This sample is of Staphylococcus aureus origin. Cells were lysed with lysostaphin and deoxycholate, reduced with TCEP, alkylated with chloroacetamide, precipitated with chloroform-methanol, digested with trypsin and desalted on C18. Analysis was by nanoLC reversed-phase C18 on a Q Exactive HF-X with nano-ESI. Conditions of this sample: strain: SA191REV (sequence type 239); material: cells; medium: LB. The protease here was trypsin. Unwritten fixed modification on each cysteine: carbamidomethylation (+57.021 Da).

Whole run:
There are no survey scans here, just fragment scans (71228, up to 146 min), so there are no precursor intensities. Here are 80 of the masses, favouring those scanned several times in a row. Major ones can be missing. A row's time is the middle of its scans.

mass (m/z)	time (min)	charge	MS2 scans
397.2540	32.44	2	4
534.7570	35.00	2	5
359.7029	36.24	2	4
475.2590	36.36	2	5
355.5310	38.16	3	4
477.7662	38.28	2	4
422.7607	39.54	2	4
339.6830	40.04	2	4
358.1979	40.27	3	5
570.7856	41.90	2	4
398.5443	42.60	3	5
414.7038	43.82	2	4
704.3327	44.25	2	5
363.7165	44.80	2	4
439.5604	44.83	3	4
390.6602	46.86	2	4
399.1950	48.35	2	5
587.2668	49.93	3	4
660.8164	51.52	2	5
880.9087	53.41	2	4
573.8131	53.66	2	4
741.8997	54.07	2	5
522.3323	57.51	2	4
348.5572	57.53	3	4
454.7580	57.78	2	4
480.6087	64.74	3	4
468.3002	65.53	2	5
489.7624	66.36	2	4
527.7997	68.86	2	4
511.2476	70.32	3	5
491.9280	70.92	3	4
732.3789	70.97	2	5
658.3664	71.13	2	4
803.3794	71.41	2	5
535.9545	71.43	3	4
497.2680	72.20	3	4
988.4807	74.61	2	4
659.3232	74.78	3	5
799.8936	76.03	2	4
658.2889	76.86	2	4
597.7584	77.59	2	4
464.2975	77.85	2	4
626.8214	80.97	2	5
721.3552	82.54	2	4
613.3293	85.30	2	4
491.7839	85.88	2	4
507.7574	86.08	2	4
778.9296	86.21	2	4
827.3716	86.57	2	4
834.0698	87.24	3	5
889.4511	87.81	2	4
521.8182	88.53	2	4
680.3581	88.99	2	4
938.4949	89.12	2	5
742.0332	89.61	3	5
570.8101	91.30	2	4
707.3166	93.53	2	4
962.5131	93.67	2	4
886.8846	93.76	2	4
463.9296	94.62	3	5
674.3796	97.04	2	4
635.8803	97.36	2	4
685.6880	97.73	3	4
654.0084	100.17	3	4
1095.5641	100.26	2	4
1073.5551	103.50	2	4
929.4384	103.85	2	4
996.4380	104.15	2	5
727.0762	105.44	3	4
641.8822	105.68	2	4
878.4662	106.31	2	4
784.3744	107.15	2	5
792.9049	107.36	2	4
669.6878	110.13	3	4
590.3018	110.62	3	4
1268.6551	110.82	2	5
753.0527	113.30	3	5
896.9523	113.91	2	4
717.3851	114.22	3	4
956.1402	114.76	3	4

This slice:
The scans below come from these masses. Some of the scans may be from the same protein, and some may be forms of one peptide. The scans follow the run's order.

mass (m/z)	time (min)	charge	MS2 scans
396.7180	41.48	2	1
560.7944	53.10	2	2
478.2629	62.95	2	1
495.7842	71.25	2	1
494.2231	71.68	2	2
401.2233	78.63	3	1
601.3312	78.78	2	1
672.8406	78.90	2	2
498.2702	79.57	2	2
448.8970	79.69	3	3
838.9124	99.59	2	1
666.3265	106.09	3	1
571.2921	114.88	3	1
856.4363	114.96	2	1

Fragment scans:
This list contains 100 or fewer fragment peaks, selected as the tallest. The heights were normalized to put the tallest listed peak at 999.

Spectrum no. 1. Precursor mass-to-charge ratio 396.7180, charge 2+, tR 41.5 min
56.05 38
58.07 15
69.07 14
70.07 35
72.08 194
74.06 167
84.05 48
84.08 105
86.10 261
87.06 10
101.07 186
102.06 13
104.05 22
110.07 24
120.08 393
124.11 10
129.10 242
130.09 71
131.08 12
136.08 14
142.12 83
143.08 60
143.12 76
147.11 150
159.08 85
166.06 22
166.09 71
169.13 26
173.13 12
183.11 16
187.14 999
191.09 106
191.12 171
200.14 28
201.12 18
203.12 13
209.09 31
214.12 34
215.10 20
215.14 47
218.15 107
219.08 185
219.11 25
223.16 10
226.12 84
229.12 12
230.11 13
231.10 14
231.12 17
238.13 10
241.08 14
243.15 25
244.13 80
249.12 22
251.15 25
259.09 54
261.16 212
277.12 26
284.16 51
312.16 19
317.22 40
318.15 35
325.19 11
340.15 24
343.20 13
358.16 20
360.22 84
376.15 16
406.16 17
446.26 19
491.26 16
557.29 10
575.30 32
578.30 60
Best match: TISMVNK
Conf.: very high, 99%
Other possibilities: n/a
Ion assignments: V immonium 72.08, a(1) 74.06, K-NH3 immonium 84.08, L/I immonium 86.10, N immonium 87.06, M immonium 104.05, y(1)-H2O 129.10, y(1)-NH3 130.09, y(1) 147.11, int IS-CO 173.13, int IS-H2O 183.11, a(2) 187.14, int SM-CO 191.09, int IS 201.12, int MV-CO 203.12, int VN 214.12, b(2) 215.14, int SM 219.08, int MV 231.12, y(2)-H2O 243.15, y(2)-NH3 244.13, y(2) 261.16, b(3)-H2O 284.16, int SMV 318.15, y(3)-NH3 343.20, y(3) 360.22, y(4) 491.26, y(5) 578.30

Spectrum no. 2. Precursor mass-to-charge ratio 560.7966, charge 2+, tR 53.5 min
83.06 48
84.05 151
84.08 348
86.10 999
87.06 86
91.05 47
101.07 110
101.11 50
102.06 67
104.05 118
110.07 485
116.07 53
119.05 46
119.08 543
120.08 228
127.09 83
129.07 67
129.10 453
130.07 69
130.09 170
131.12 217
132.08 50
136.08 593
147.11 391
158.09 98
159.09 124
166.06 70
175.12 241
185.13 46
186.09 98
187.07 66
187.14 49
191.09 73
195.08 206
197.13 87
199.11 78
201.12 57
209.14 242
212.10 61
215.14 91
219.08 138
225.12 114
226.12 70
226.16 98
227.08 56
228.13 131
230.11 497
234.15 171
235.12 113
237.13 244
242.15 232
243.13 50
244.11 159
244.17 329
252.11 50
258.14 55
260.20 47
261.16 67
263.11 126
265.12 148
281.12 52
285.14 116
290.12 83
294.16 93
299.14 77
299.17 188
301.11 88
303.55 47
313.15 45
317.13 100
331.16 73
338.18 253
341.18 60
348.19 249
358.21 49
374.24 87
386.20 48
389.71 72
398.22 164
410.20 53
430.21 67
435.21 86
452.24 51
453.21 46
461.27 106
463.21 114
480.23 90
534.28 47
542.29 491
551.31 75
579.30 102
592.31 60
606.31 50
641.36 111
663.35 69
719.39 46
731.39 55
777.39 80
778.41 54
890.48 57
Best match: WGVHVPSNPK
Conf.: very high, 99%
Other possibilities: n/a
Ion assignments: K-NH3 immonium 84.08, N immonium 87.06, K immonium 101.11, H immonium 110.07, y(1)-H2O 129.10, y(1)-NH3 130.09, y(1) 147.11, W immonium 159.09, y(2)-H2O 226.16, b(2) 244.11, y(2) 244.17, y(3)-NH3 341.18, y(3) 358.21, y(7)++ 389.71, b(8)-H2O++ 430.21, a(4) 452.24, b(4) 480.23, y(5) 542.29, a(5) 551.31, b(5) 579.30, y(6) 641.36

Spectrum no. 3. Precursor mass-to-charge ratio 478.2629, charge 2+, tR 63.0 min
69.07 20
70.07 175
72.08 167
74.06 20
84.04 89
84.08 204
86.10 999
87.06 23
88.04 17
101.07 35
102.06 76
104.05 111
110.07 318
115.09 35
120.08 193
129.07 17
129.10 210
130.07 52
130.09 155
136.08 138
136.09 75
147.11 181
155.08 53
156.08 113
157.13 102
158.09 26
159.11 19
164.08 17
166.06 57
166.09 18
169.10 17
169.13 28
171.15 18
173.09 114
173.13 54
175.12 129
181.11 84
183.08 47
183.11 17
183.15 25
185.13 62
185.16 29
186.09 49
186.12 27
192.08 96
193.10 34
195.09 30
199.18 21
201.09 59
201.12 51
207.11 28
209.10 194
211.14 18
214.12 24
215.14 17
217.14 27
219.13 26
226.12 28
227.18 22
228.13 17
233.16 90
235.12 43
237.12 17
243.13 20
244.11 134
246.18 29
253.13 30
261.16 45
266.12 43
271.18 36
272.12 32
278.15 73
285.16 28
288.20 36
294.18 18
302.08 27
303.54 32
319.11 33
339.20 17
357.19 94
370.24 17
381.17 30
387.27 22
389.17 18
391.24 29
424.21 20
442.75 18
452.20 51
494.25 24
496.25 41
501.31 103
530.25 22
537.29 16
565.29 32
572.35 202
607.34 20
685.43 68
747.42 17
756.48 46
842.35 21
Best match: AHGWILMK
Conf.: high, 90%
Other possibilities: n/a
Ion assignments: K-NH3 immonium 84.08, L/I immonium 86.10, M immonium 104.05, H immonium 110.07, y(1)-H2O 129.10, y(1)-NH3 130.09, y(1) 147.11, a(2) 181.11, b(2) 209.10, b(3) 266.12, y(2) 278.15, int GWI 357.19, int HGW 381.17, y(3) 391.24, a(4) 424.21, y(7)++ 442.75, b(4) 452.20, int HGWI 494.25, a(5) 537.29, b(5) 565.29, y(6) 747.42

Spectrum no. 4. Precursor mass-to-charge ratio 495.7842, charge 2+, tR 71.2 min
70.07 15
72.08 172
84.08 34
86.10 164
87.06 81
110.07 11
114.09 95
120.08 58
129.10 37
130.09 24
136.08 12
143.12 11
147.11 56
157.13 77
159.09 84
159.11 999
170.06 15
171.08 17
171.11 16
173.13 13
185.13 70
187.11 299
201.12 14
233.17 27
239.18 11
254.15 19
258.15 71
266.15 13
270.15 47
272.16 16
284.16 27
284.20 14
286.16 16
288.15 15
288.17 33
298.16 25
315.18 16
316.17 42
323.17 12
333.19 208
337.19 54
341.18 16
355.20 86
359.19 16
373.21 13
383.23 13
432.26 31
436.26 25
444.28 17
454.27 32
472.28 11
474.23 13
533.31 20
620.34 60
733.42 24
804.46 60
Best match: SVALSTVWK
Conf.: very high, 99%
Other possibilities: n/a
Ion assignments: V immonium 72.08, K-NH3 immonium 84.08, L/I immonium 86.10, y(1)-H2O 129.10, y(1)-NH3 130.09, int VA-CO 143.12, y(1) 147.11, int AL-CO 157.13, W immonium 159.09, a(2) 159.11, int VA 171.11, int LS-CO 173.13, int AL 185.13, b(2) 187.11, int LS 201.12, int ALS-H2O 254.15, b(3) 258.15, int STV-H2O 270.15, int ALS 272.16, int VAL 284.20, int VW 286.16, int STV 288.15, y(2)-H2O 315.18, y(2)-NH3 316.17, y(2) 333.19, int ALST 373.21, y(3) 432.26, int STVW 474.23, y(4) 533.31, y(5) 620.34, y(6) 733.42, y(7) 804.46

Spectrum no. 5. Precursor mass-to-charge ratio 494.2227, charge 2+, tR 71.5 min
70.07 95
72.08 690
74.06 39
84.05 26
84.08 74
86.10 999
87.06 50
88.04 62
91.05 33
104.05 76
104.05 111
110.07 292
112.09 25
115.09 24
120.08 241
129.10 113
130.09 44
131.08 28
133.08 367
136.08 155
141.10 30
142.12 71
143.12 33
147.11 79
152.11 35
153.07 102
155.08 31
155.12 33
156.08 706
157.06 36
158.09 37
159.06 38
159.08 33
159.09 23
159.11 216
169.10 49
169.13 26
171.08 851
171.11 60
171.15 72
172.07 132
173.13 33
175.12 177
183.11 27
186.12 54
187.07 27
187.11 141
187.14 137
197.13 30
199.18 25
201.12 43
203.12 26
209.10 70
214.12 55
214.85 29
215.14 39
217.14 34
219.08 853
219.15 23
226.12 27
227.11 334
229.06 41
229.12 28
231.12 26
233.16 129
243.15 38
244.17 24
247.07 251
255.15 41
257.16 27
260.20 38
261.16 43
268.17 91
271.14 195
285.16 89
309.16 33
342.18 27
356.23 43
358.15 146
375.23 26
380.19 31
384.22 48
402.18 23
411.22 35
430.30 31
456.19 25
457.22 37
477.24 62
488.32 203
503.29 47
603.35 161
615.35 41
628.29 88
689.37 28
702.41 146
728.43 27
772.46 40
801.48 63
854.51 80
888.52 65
Best match: DMLGNVMAH
Conf.: very high, 99%
Other possibilities: n/a
Ion assignments: V immonium 72.08, L/I immonium 86.10, N immonium 87.06, a(1) 88.04, M immonium 104.05, H immonium 110.07, int LG-CO 143.12, y(1) 156.08, int LG 171.11, int GN 172.07, int NV-CO 186.12, int VM-CO 203.12, y(2)-H2O 209.10, int NV 214.12, a(2) 219.08, y(2) 227.11, b(2)-H2O 229.06, y(4)++ 229.12, int VM 231.12, b(2) 247.07, int GNV 271.14, int LGN 285.16, y(3) 358.15, int LGNV 384.22, int GNVM 402.18, y(4) 457.22, y(6) 628.29

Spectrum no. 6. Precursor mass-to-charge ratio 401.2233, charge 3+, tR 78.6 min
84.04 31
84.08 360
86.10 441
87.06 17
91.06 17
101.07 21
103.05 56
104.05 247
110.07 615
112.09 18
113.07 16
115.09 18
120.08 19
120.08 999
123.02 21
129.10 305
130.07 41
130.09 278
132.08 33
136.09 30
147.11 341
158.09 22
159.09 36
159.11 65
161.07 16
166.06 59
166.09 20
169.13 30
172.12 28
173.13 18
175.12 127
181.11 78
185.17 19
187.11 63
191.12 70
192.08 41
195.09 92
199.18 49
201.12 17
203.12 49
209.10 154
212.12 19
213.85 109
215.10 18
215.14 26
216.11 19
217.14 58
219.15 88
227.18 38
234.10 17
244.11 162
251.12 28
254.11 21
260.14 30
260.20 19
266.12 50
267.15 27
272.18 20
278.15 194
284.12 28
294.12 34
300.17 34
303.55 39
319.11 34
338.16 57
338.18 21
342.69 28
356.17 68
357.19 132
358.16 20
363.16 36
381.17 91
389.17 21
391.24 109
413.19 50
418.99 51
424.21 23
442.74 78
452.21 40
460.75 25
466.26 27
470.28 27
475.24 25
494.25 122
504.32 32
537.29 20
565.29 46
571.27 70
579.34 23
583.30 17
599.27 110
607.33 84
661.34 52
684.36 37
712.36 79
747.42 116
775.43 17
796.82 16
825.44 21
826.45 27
Compared with scan 3, this peptide measures about 246.14 Da heavier. Recurring here: that scan's y(1), y(2), y(3), y(6) and y(7)++.
Best match: VFAHGWILMK
Conf.: very high, 99%
Other possibilities: n/a
Ion assignments: K-NH3 immonium 84.08, L/I immonium 86.10, M immonium 104.05, H immonium 110.07, F immonium 120.08, y(1)-H2O 129.10, y(1)-NH3 130.09, y(1) 147.11, W immonium 159.09, int AH-CO 181.11, int HG 195.09, int IL-CO 199.18, int AH 209.10, int GW-CO 216.11, a(2) 219.15, int IL 227.18, int GW 244.11, y(2)-H2O 260.14, int AHG 266.12, y(2) 278.15, b(3)-H2O 300.17, int FAH 356.17, int GWI 357.19, int HGW 381.17, y(3) 391.24, int FAHG 413.19, y(7)++ 442.74, int AHGW 452.21, int GWIL 470.28, b(5)-H2O 494.25, y(4) 504.32, y(6) 747.42

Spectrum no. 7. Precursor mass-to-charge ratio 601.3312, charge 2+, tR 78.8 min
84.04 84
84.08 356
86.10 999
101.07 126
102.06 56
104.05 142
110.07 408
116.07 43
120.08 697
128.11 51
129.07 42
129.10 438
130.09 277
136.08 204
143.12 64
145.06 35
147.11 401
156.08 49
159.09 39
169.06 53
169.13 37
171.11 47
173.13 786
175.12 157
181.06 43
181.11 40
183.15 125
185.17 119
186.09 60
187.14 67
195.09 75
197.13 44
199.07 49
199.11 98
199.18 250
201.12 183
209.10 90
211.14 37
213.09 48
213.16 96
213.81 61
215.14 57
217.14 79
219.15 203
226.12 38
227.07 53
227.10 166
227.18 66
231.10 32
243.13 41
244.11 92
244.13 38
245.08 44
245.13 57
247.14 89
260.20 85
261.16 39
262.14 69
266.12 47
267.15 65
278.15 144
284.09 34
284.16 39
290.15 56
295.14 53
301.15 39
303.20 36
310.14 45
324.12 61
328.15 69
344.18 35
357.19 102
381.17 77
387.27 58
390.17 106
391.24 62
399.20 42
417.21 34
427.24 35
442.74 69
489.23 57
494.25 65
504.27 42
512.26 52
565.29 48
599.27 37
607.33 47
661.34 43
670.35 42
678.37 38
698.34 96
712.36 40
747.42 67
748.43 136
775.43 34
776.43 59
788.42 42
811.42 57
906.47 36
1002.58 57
The same neutral mass as scan 6, in a different charge state and at about the same time. Recurring here: scan 6's y(1), y(2), y(3), y(6) and y(7)++.
Best match: VFAHGWILMK
Conf.: very high, 99%
Other possibilities: n/a
Ion assignments: K-NH3 immonium 84.08, L/I immonium 86.10, M immonium 104.05, H immonium 110.07, F immonium 120.08, y(1)-H2O 129.10, y(1)-NH3 130.09, y(1) 147.11, W immonium 159.09, a(2) 219.15, b(2) 247.14, int AHG 266.12, y(2) 278.15, int GWI 357.19, int HGW 381.17, y(3) 391.24, y(7)++ 442.74, b(5)-H2O 494.25, b(5) 512.26, a(6) 670.35, b(6) 698.34, y(6) 747.42, b(7) 811.42

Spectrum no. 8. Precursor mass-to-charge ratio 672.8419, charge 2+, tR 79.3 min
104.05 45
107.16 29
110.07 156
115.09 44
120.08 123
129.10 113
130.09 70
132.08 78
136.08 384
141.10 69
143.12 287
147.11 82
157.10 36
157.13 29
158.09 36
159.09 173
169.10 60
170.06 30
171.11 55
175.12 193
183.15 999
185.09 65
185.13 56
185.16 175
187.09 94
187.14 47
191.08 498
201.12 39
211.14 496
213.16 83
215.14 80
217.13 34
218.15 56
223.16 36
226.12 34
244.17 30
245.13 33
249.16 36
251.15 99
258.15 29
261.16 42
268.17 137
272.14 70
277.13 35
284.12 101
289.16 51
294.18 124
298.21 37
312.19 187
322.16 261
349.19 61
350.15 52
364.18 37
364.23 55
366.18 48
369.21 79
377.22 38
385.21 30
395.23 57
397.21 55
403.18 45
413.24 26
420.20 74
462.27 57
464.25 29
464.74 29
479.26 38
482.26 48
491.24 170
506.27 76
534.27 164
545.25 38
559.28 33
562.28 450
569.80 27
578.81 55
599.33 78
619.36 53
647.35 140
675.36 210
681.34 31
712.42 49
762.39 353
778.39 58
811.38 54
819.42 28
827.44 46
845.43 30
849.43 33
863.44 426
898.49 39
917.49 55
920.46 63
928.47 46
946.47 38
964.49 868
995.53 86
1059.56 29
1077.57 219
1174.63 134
Best match: YWPADIHLMAK
Conf.: very high, 99%
Other possibilities: n/a
Ion assignments: M immonium 104.05, H immonium 110.07, y(1)-H2O 129.10, y(1)-NH3 130.09, Y immonium 136.08, y(1) 147.11, W immonium 159.09, y(2)-NH3 201.12, y(2) 218.15, a(2) 322.16, y(3) 349.19, b(2) 350.15, y(4) 462.27, y(5) 599.33, y(6) 712.42, y(7) 827.44, y(8) 898.49, y(9) 995.53

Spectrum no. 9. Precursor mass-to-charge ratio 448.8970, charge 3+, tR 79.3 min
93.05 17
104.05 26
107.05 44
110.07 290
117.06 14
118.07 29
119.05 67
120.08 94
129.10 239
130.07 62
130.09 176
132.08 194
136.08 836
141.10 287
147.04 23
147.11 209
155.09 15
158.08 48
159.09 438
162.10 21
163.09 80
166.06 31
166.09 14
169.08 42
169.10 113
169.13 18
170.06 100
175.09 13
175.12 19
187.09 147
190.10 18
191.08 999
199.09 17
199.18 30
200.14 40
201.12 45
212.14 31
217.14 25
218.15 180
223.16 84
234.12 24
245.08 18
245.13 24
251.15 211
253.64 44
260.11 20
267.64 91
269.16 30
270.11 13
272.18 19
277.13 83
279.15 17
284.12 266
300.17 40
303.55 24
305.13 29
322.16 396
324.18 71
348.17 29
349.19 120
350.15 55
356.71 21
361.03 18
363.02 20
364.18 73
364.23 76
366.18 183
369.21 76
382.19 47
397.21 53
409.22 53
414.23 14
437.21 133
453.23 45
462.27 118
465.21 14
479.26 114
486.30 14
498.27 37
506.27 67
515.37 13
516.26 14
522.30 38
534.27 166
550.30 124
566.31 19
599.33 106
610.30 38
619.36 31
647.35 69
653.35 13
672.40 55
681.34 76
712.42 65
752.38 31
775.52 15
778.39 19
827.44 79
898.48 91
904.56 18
Same neutral mass as scan 8, at another charge and at about the same time. The peaks in common include scan 8's y(1), y(2), y(3), y(4), y(5), y(6), y(7) and y(8).
Best match: YWPADIHLMAK
Conf.: very high, 99%
Other possibilities: n/a
Ion assignments: M immonium 104.05, H immonium 110.07, y(1)-H2O 129.10, y(1)-NH3 130.09, Y immonium 136.08, y(1) 147.11, W immonium 159.09, y(2)-H2O 200.14, y(2)-NH3 201.12, y(2) 218.15, int PAD 284.12, y(5)++ 300.17, a(2) 322.16, y(3) 349.19, b(2) 350.15, y(6)++ 356.71, int IHL 364.23, int DIH 366.18, int HLM 382.19, int PADI 397.21, y(7)++ 414.23, int ADIH 437.21, int HLMA 453.23, y(4) 462.27, int DIHL 479.26, y(9)++ 498.27, int PADIH 534.27, y(5) 599.33, int PADIHL 647.35, y(6) 712.42, y(7) 827.44, y(8) 898.48

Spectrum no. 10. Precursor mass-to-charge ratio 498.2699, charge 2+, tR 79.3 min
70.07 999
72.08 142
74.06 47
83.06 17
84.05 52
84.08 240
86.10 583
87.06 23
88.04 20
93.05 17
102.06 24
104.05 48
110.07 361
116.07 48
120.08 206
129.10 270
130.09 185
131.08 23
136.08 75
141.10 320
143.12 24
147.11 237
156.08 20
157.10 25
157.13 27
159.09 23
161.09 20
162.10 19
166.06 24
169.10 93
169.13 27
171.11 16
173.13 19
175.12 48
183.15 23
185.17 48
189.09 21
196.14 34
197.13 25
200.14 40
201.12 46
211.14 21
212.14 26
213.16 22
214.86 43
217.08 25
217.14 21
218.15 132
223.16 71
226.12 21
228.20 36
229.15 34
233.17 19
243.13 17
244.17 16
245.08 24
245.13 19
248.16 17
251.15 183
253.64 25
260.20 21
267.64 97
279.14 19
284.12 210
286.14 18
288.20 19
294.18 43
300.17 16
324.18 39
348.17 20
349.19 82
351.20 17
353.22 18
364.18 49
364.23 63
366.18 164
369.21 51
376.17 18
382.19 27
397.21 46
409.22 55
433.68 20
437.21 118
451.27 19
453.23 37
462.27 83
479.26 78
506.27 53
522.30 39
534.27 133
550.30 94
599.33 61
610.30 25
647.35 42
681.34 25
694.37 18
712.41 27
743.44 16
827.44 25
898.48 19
Compared with scan 9, the neutral mass is about 349.14 Da lighter. The peaks in common include that scan's y(2), y(3), y(4), y(5), y(5)++, y(6), y(7) and y(8).
Best match: PADIHLMAK
Conf.: very high, 99%
Other possibilities: n/a
Ion assignments: P immonium 70.07, K-NH3 immonium 84.08, L/I immonium 86.10, D immonium 88.04, M immonium 104.05, H immonium 110.07, y(1)-H2O 129.10, y(1)-NH3 130.09, a(2) 141.10, y(1) 147.11, b(2) 169.10, y(2)-H2O 200.14, y(2)-NH3 201.12, int LM-CO 217.14, y(2) 218.15, int IH-CO 223.16, int LM 245.13, int IH 251.15, b(5)++ 267.64, b(3) 284.12, y(5)++ 300.17, b(6)++ 324.18, y(3) 349.19, int IHL 364.23, int DIH 366.18, a(4) 369.21, int HLM 382.19, b(4) 397.21, int ADIH 437.21, int HLMA 453.23, y(4) 462.27, int DIHL 479.26, a(5) 506.27, b(5) 534.27, y(5) 599.33, b(6) 647.35, y(6) 712.41, y(7) 827.44, y(8) 898.48

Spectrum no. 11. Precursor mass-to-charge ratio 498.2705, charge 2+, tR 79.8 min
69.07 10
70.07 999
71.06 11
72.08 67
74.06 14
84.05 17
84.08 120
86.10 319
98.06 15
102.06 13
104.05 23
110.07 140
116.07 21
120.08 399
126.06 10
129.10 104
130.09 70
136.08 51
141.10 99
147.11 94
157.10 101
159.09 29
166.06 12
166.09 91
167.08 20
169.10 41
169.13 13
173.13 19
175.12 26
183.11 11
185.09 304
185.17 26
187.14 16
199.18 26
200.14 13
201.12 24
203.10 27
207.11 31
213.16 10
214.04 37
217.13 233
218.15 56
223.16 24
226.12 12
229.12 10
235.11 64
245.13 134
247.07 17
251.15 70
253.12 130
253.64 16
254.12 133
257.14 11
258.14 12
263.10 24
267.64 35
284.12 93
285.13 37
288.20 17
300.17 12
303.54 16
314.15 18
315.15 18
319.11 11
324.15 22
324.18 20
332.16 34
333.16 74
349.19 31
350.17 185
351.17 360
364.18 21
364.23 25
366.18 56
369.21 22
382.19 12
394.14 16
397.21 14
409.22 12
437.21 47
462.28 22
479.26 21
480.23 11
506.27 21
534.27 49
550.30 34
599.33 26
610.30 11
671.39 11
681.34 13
Same precursor as scan 10 and at about the same time. The peaks in common include scan 10's b(5)++, b(6)++, y(1), y(2), y(3), y(4), y(5) and y(5)++.
Best match: PADIHLMAK
Conf.: high, 85%
Other possibilities: n/a
Ion assignments: P immonium 70.07, K-NH3 immonium 84.08, L/I immonium 86.10, M immonium 104.05, H immonium 110.07, y(1)-H2O 129.10, y(1)-NH3 130.09, a(2) 141.10, y(1) 147.11, b(2) 169.10, y(2)-H2O 200.14, y(2)-NH3 201.12, y(2) 218.15, b(5)++ 267.64, b(3) 284.12, y(5)++ 300.17, b(6)++ 324.18, y(3)-NH3 332.16, y(3) 349.19, int IHL 364.23, int DIH 366.18, a(4) 369.21, int HLM 382.19, b(4) 397.21, int ADIH 437.21, y(4) 462.28, int DIHL 479.26, a(5) 506.27, b(5) 534.27, y(5) 599.33

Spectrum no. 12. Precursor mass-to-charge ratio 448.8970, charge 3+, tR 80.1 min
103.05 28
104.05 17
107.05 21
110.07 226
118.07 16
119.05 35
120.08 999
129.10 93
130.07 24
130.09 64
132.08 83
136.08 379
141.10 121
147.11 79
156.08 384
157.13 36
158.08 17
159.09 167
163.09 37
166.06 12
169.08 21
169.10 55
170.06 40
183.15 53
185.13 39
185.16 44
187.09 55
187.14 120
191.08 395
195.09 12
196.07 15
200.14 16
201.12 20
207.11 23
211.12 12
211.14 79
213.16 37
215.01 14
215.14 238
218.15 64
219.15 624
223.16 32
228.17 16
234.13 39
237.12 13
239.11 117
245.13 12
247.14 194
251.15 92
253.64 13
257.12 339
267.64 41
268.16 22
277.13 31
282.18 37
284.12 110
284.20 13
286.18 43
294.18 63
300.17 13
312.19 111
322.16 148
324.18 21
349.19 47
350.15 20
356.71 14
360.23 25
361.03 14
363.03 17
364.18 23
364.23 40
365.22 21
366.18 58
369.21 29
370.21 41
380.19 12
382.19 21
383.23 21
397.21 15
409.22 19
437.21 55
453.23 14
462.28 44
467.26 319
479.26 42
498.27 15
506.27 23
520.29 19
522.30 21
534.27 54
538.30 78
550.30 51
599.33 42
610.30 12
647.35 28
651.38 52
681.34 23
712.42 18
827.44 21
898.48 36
The same precursor as scan 9. Recurring here: scan 9's y(4), y(5), y(5)++, y(6), y(6)++, y(7), y(8) and y(9)++.
Best match: YWPADIHLMAK
Conf.: very high, 99%
Other possibilities: n/a
Ion assignments: M immonium 104.05, H immonium 110.07, y(1)-H2O 129.10, y(1)-NH3 130.09, Y immonium 136.08, y(1) 147.11, W immonium 159.09, y(2)-H2O 200.14, y(2)-NH3 201.12, y(2) 218.15, y(5)++ 300.17, a(2) 322.16, y(3) 349.19, b(2) 350.15, y(6)++ 356.71, y(4) 462.28, y(9)++ 498.27, y(5) 599.33, y(6) 712.42, y(7) 827.44, y(8) 898.48

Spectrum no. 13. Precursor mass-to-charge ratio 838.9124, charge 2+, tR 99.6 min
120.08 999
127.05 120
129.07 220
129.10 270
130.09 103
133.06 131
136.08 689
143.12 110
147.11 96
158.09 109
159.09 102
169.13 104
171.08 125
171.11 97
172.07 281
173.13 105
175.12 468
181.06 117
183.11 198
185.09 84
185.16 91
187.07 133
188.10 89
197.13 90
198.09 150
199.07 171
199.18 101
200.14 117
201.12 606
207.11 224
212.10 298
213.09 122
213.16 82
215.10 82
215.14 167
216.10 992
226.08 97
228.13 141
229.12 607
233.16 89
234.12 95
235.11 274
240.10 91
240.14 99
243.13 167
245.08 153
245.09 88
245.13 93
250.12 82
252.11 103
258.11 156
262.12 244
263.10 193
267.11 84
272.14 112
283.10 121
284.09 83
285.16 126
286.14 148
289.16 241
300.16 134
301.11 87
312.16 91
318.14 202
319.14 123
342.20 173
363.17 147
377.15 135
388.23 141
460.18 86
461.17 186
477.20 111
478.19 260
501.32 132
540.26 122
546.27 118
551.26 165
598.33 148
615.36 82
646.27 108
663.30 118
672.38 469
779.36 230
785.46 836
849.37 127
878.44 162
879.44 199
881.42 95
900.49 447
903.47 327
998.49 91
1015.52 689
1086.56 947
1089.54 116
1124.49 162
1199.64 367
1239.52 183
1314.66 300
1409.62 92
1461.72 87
Best match: TNFDLAN[Deamidated]DLGNLVNR
Conf.: very high, 99%
Other possibilities: n/a
Ion assignments: F immonium 120.08, int LG-CO 143.12, y(1)-NH3 158.09, int LG 171.11, int GN 172.07, y(1) 175.12, int LV-CO 185.16, int AN[Deamidated] 187.07, a(2) 188.10, b(2)-H2O 198.09, b(2)-NH3 199.07, int NL-CO 200.14, int DL-CO 201.12, int LV 213.16, b(2) 216.10, int NL 228.13, int DL 229.12, int NF-CO 234.12, int FD-CO 235.11, int NF 262.12, int FD 263.10, y(2)-NH3 272.14, int LGN 285.16, int DLG 286.14, y(2) 289.16, int DLA 300.16, b(3) 363.17, int NFD 377.15, y(3) 388.23, b(4)-H2O 460.18, b(4)-NH3 461.17, b(4) 478.19, y(4) 501.32, y(5)-NH3 598.33, y(5) 615.36, y(6) 672.38, y(7) 785.46, y(8) 900.49, y(9)-NH3 998.49, y(9) 1015.52, y(10) 1086.56, y(11) 1199.64, y(12) 1314.66

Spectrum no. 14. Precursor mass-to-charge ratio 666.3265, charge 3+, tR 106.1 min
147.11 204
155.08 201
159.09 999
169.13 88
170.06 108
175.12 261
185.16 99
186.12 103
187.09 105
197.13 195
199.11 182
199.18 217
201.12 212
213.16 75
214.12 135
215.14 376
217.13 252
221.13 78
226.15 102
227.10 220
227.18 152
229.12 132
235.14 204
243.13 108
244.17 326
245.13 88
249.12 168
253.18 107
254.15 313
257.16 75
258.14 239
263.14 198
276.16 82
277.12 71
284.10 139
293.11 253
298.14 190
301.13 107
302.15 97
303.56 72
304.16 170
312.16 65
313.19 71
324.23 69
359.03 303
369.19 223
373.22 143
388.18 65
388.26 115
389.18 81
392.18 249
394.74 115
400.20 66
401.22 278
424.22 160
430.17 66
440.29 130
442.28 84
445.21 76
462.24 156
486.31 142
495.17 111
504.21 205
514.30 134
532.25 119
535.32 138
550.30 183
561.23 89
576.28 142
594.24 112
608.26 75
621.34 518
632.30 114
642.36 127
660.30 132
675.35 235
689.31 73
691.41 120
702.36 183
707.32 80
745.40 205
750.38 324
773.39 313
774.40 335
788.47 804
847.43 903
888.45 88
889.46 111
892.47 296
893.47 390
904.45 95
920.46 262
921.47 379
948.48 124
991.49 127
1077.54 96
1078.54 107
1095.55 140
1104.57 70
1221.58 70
Best match: ELPFGSDGVFTPEAFVER
Conf.: very high, 99%
Other possibilities: n/a
Ion assignments: y(1) 175.12, a(2) 215.14, b(2) 243.13, y(2) 304.16, y(7)++ 424.22, y(4) 550.30, y(5) 621.34, y(6) 750.38, y(7) 847.43, y(8) 948.48, y(9)-H2O 1077.54, y(9)-H2O 13C 1078.54, y(9) 1095.55
Another precursor seems to contribute: RPDYIGAFWNVVNWEK/3 at m/z 665.34, with y(1) 147.11, y(2) 276.16, b(3) 369.19, y(3) 462.24, b(4) 532.25, y(4) 576.28, y(5) 675.35, b(6) 702.36, b(7) 773.39, y(7) 888.45, b(8) 920.46

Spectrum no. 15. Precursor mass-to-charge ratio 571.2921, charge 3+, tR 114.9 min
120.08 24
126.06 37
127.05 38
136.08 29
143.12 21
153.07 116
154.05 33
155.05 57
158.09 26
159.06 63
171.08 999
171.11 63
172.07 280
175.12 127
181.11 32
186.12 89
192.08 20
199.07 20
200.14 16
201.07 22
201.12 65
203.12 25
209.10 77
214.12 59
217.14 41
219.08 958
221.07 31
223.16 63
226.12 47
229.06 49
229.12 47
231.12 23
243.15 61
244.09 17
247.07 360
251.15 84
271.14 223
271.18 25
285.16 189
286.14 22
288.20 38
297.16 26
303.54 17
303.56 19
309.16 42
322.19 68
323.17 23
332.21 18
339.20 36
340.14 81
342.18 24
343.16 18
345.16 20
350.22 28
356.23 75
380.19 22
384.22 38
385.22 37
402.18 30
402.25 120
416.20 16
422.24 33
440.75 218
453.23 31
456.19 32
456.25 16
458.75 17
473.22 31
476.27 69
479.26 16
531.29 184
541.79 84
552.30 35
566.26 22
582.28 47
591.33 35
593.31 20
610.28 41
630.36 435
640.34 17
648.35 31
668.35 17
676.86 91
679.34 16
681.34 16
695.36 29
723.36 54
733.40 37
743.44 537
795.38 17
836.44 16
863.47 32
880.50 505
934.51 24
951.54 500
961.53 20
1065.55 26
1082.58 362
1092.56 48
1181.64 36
Against scan 5, this peptide measures about 724.42 Da heavier. Shared peaks include scan 5's b(2). Shifted by that mass, divided by the ion's charge: scan 5's y(1) to 880.50 (y(7) here), y(2) to 951.54 (y(8) here), y(3) to 1082.58 (y(9) here), y(4) to 1181.64 (y(10) here), y(4)++ to 591.33 (y(10)++ here).
Best match: DMLGNVMAHLVENIR
Conf.: very high, 99%
Other possibilities: n/a
Ion assignments: int LG-CO 143.12, y(1)-NH3 158.09, int LG 171.11, int GN 172.07, y(1) 175.12, int AH-CO 181.11, int NV-CO 186.12, int VE-CO 201.12, int VM-CO 203.12, int AH 209.10, int NV 214.12, a(2) 219.08, int HL-CO 223.16, b(2)-H2O 229.06, int VE 229.12, int VM 231.12, int EN 244.09, b(2) 247.07, int HL 251.15, int GNV 271.14, y(2)-NH3 271.18, int LGN 285.16, y(2) 288.20, int AHL 322.19, int MAH 340.14, int VEN 343.16, int NVM 345.16, int HLV 350.22, int LGNV 384.22, y(3)-NH3 385.22, int GNVM 402.18, y(3) 402.25, int MLGN 416.20, y(7)++ 440.75, int MAHL 453.23, int LVEN 456.25, y(8)++ 476.27, int HLVE 479.26, y(4) 531.29, y(9)++ 541.79, y(10)++ 591.33, y(5) 630.36, y(11)++ 648.35, y(12)-NH3++ 668.35, y(12)++ 676.86, y(13)++ 733.40, y(6) 743.44, y(7)-NH3 863.47, y(7) 880.50, y(8)-NH3 934.51, y(8) 951.54, y(9)-NH3 1065.55, y(9) 1082.58, y(10) 1181.64

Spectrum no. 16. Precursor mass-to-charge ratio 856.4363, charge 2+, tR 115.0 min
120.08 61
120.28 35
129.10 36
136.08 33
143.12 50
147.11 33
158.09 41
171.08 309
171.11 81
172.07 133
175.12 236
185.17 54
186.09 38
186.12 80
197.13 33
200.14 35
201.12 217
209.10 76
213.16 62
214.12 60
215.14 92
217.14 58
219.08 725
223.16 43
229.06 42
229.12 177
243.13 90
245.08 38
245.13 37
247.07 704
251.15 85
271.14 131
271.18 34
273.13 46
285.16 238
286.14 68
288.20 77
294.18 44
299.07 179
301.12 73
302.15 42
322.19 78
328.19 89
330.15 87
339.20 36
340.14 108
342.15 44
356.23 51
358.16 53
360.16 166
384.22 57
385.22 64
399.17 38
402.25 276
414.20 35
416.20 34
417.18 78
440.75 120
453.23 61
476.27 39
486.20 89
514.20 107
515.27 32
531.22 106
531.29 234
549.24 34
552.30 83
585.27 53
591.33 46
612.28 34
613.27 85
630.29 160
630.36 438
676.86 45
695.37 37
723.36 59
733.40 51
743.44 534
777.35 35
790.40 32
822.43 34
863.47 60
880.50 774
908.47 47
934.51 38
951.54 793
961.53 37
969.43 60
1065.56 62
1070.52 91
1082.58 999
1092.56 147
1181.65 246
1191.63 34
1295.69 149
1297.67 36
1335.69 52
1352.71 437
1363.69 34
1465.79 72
Same neutral mass as scan 15, in a different charge state and at about the same time. Recurring here: that scan's y(7)++, y(8), y(8)++, y(9), y(10), y(10)++, y(12)++ and y(13)++.
Best match: DMLGNVMAHLVENIR
Conf.: very high, 99%
Other possibilities: n/a
Ion assignments: int LG-CO 143.12, y(1)-NH3 158.09, int LG 171.11, int GN 172.07, y(1) 175.12, int LV-CO 185.17, int NV-CO 186.12, int VE-CO 201.12, int AH 209.10, int LV 213.16, int NV 214.12, int ML-CO 217.14, a(2) 219.08, int HL-CO 223.16, b(2)-H2O 229.06, int VE 229.12, int ML 245.13, b(2) 247.07, int HL 251.15, int GNV 271.14, y(2)-NH3 271.18, int LGN 285.16, y(2) 288.20, int MLG 302.15, int AHL 322.19, int MAH 340.14, b(3)-H2O 342.15, b(3) 360.16, int LGNV 384.22, y(3)-NH3 385.22, b(4)-H2O 399.17, y(3) 402.25, int MLGN 416.20, b(4) 417.18, y(7)++ 440.75, int MAHL 453.23, y(8)++ 476.27, b(5)-NH3 514.20, b(5) 531.22, y(4) 531.29, y(10)++ 591.33, b(6)-H2O 612.28, b(6)-NH3 613.27, b(6) 630.29, y(5) 630.36, y(12)++ 676.86, y(13)++ 733.40, y(6) 743.44, y(7)-NH3 863.47, y(7) 880.50, y(8)-NH3 934.51, y(8) 951.54, b(9) 969.43, y(9)-NH3 1065.56, y(9) 1082.58, y(10) 1181.65, y(11) 1295.69, y(12)-NH3 1335.69, y(12) 1352.71, y(13) 1465.79

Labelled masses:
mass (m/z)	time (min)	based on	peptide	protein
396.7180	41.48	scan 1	TISMVNK	metG
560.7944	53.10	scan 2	WGVHVPSNPK	metG
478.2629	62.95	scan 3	AHGWILMK	metG
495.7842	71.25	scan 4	SVALSTVWK	metG
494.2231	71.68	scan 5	DMLGNVMAH	metG
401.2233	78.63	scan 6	VFAHGWILMK	metG
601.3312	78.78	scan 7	VFAHGWILMK	metG
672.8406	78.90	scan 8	YWPADIHLMAK	metG
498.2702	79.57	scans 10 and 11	PADIHLMAK	metG
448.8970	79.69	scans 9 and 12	YWPADIHLMAK	metG
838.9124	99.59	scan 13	TNFDLAN[Deamidated]DLGNLVNR	metG
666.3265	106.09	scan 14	ELPFGSDGVFTPEAFVER	metG
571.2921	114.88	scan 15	DMLGNVMAHLVENIR	metG
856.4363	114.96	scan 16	DMLGNVMAHLVENIR	metG

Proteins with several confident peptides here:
- Scans 1, 2, 3, 4, 5, 6, 7, 8, 9, 10, 11, 12, 13, 14, 15 and 16: 11 peptides of Methionine--tRNA ligase (metG, P67578). These scans cover residues 222-231, 261-271, 296-305, 338-377, 418-426 and 451-465 of its 657 residues.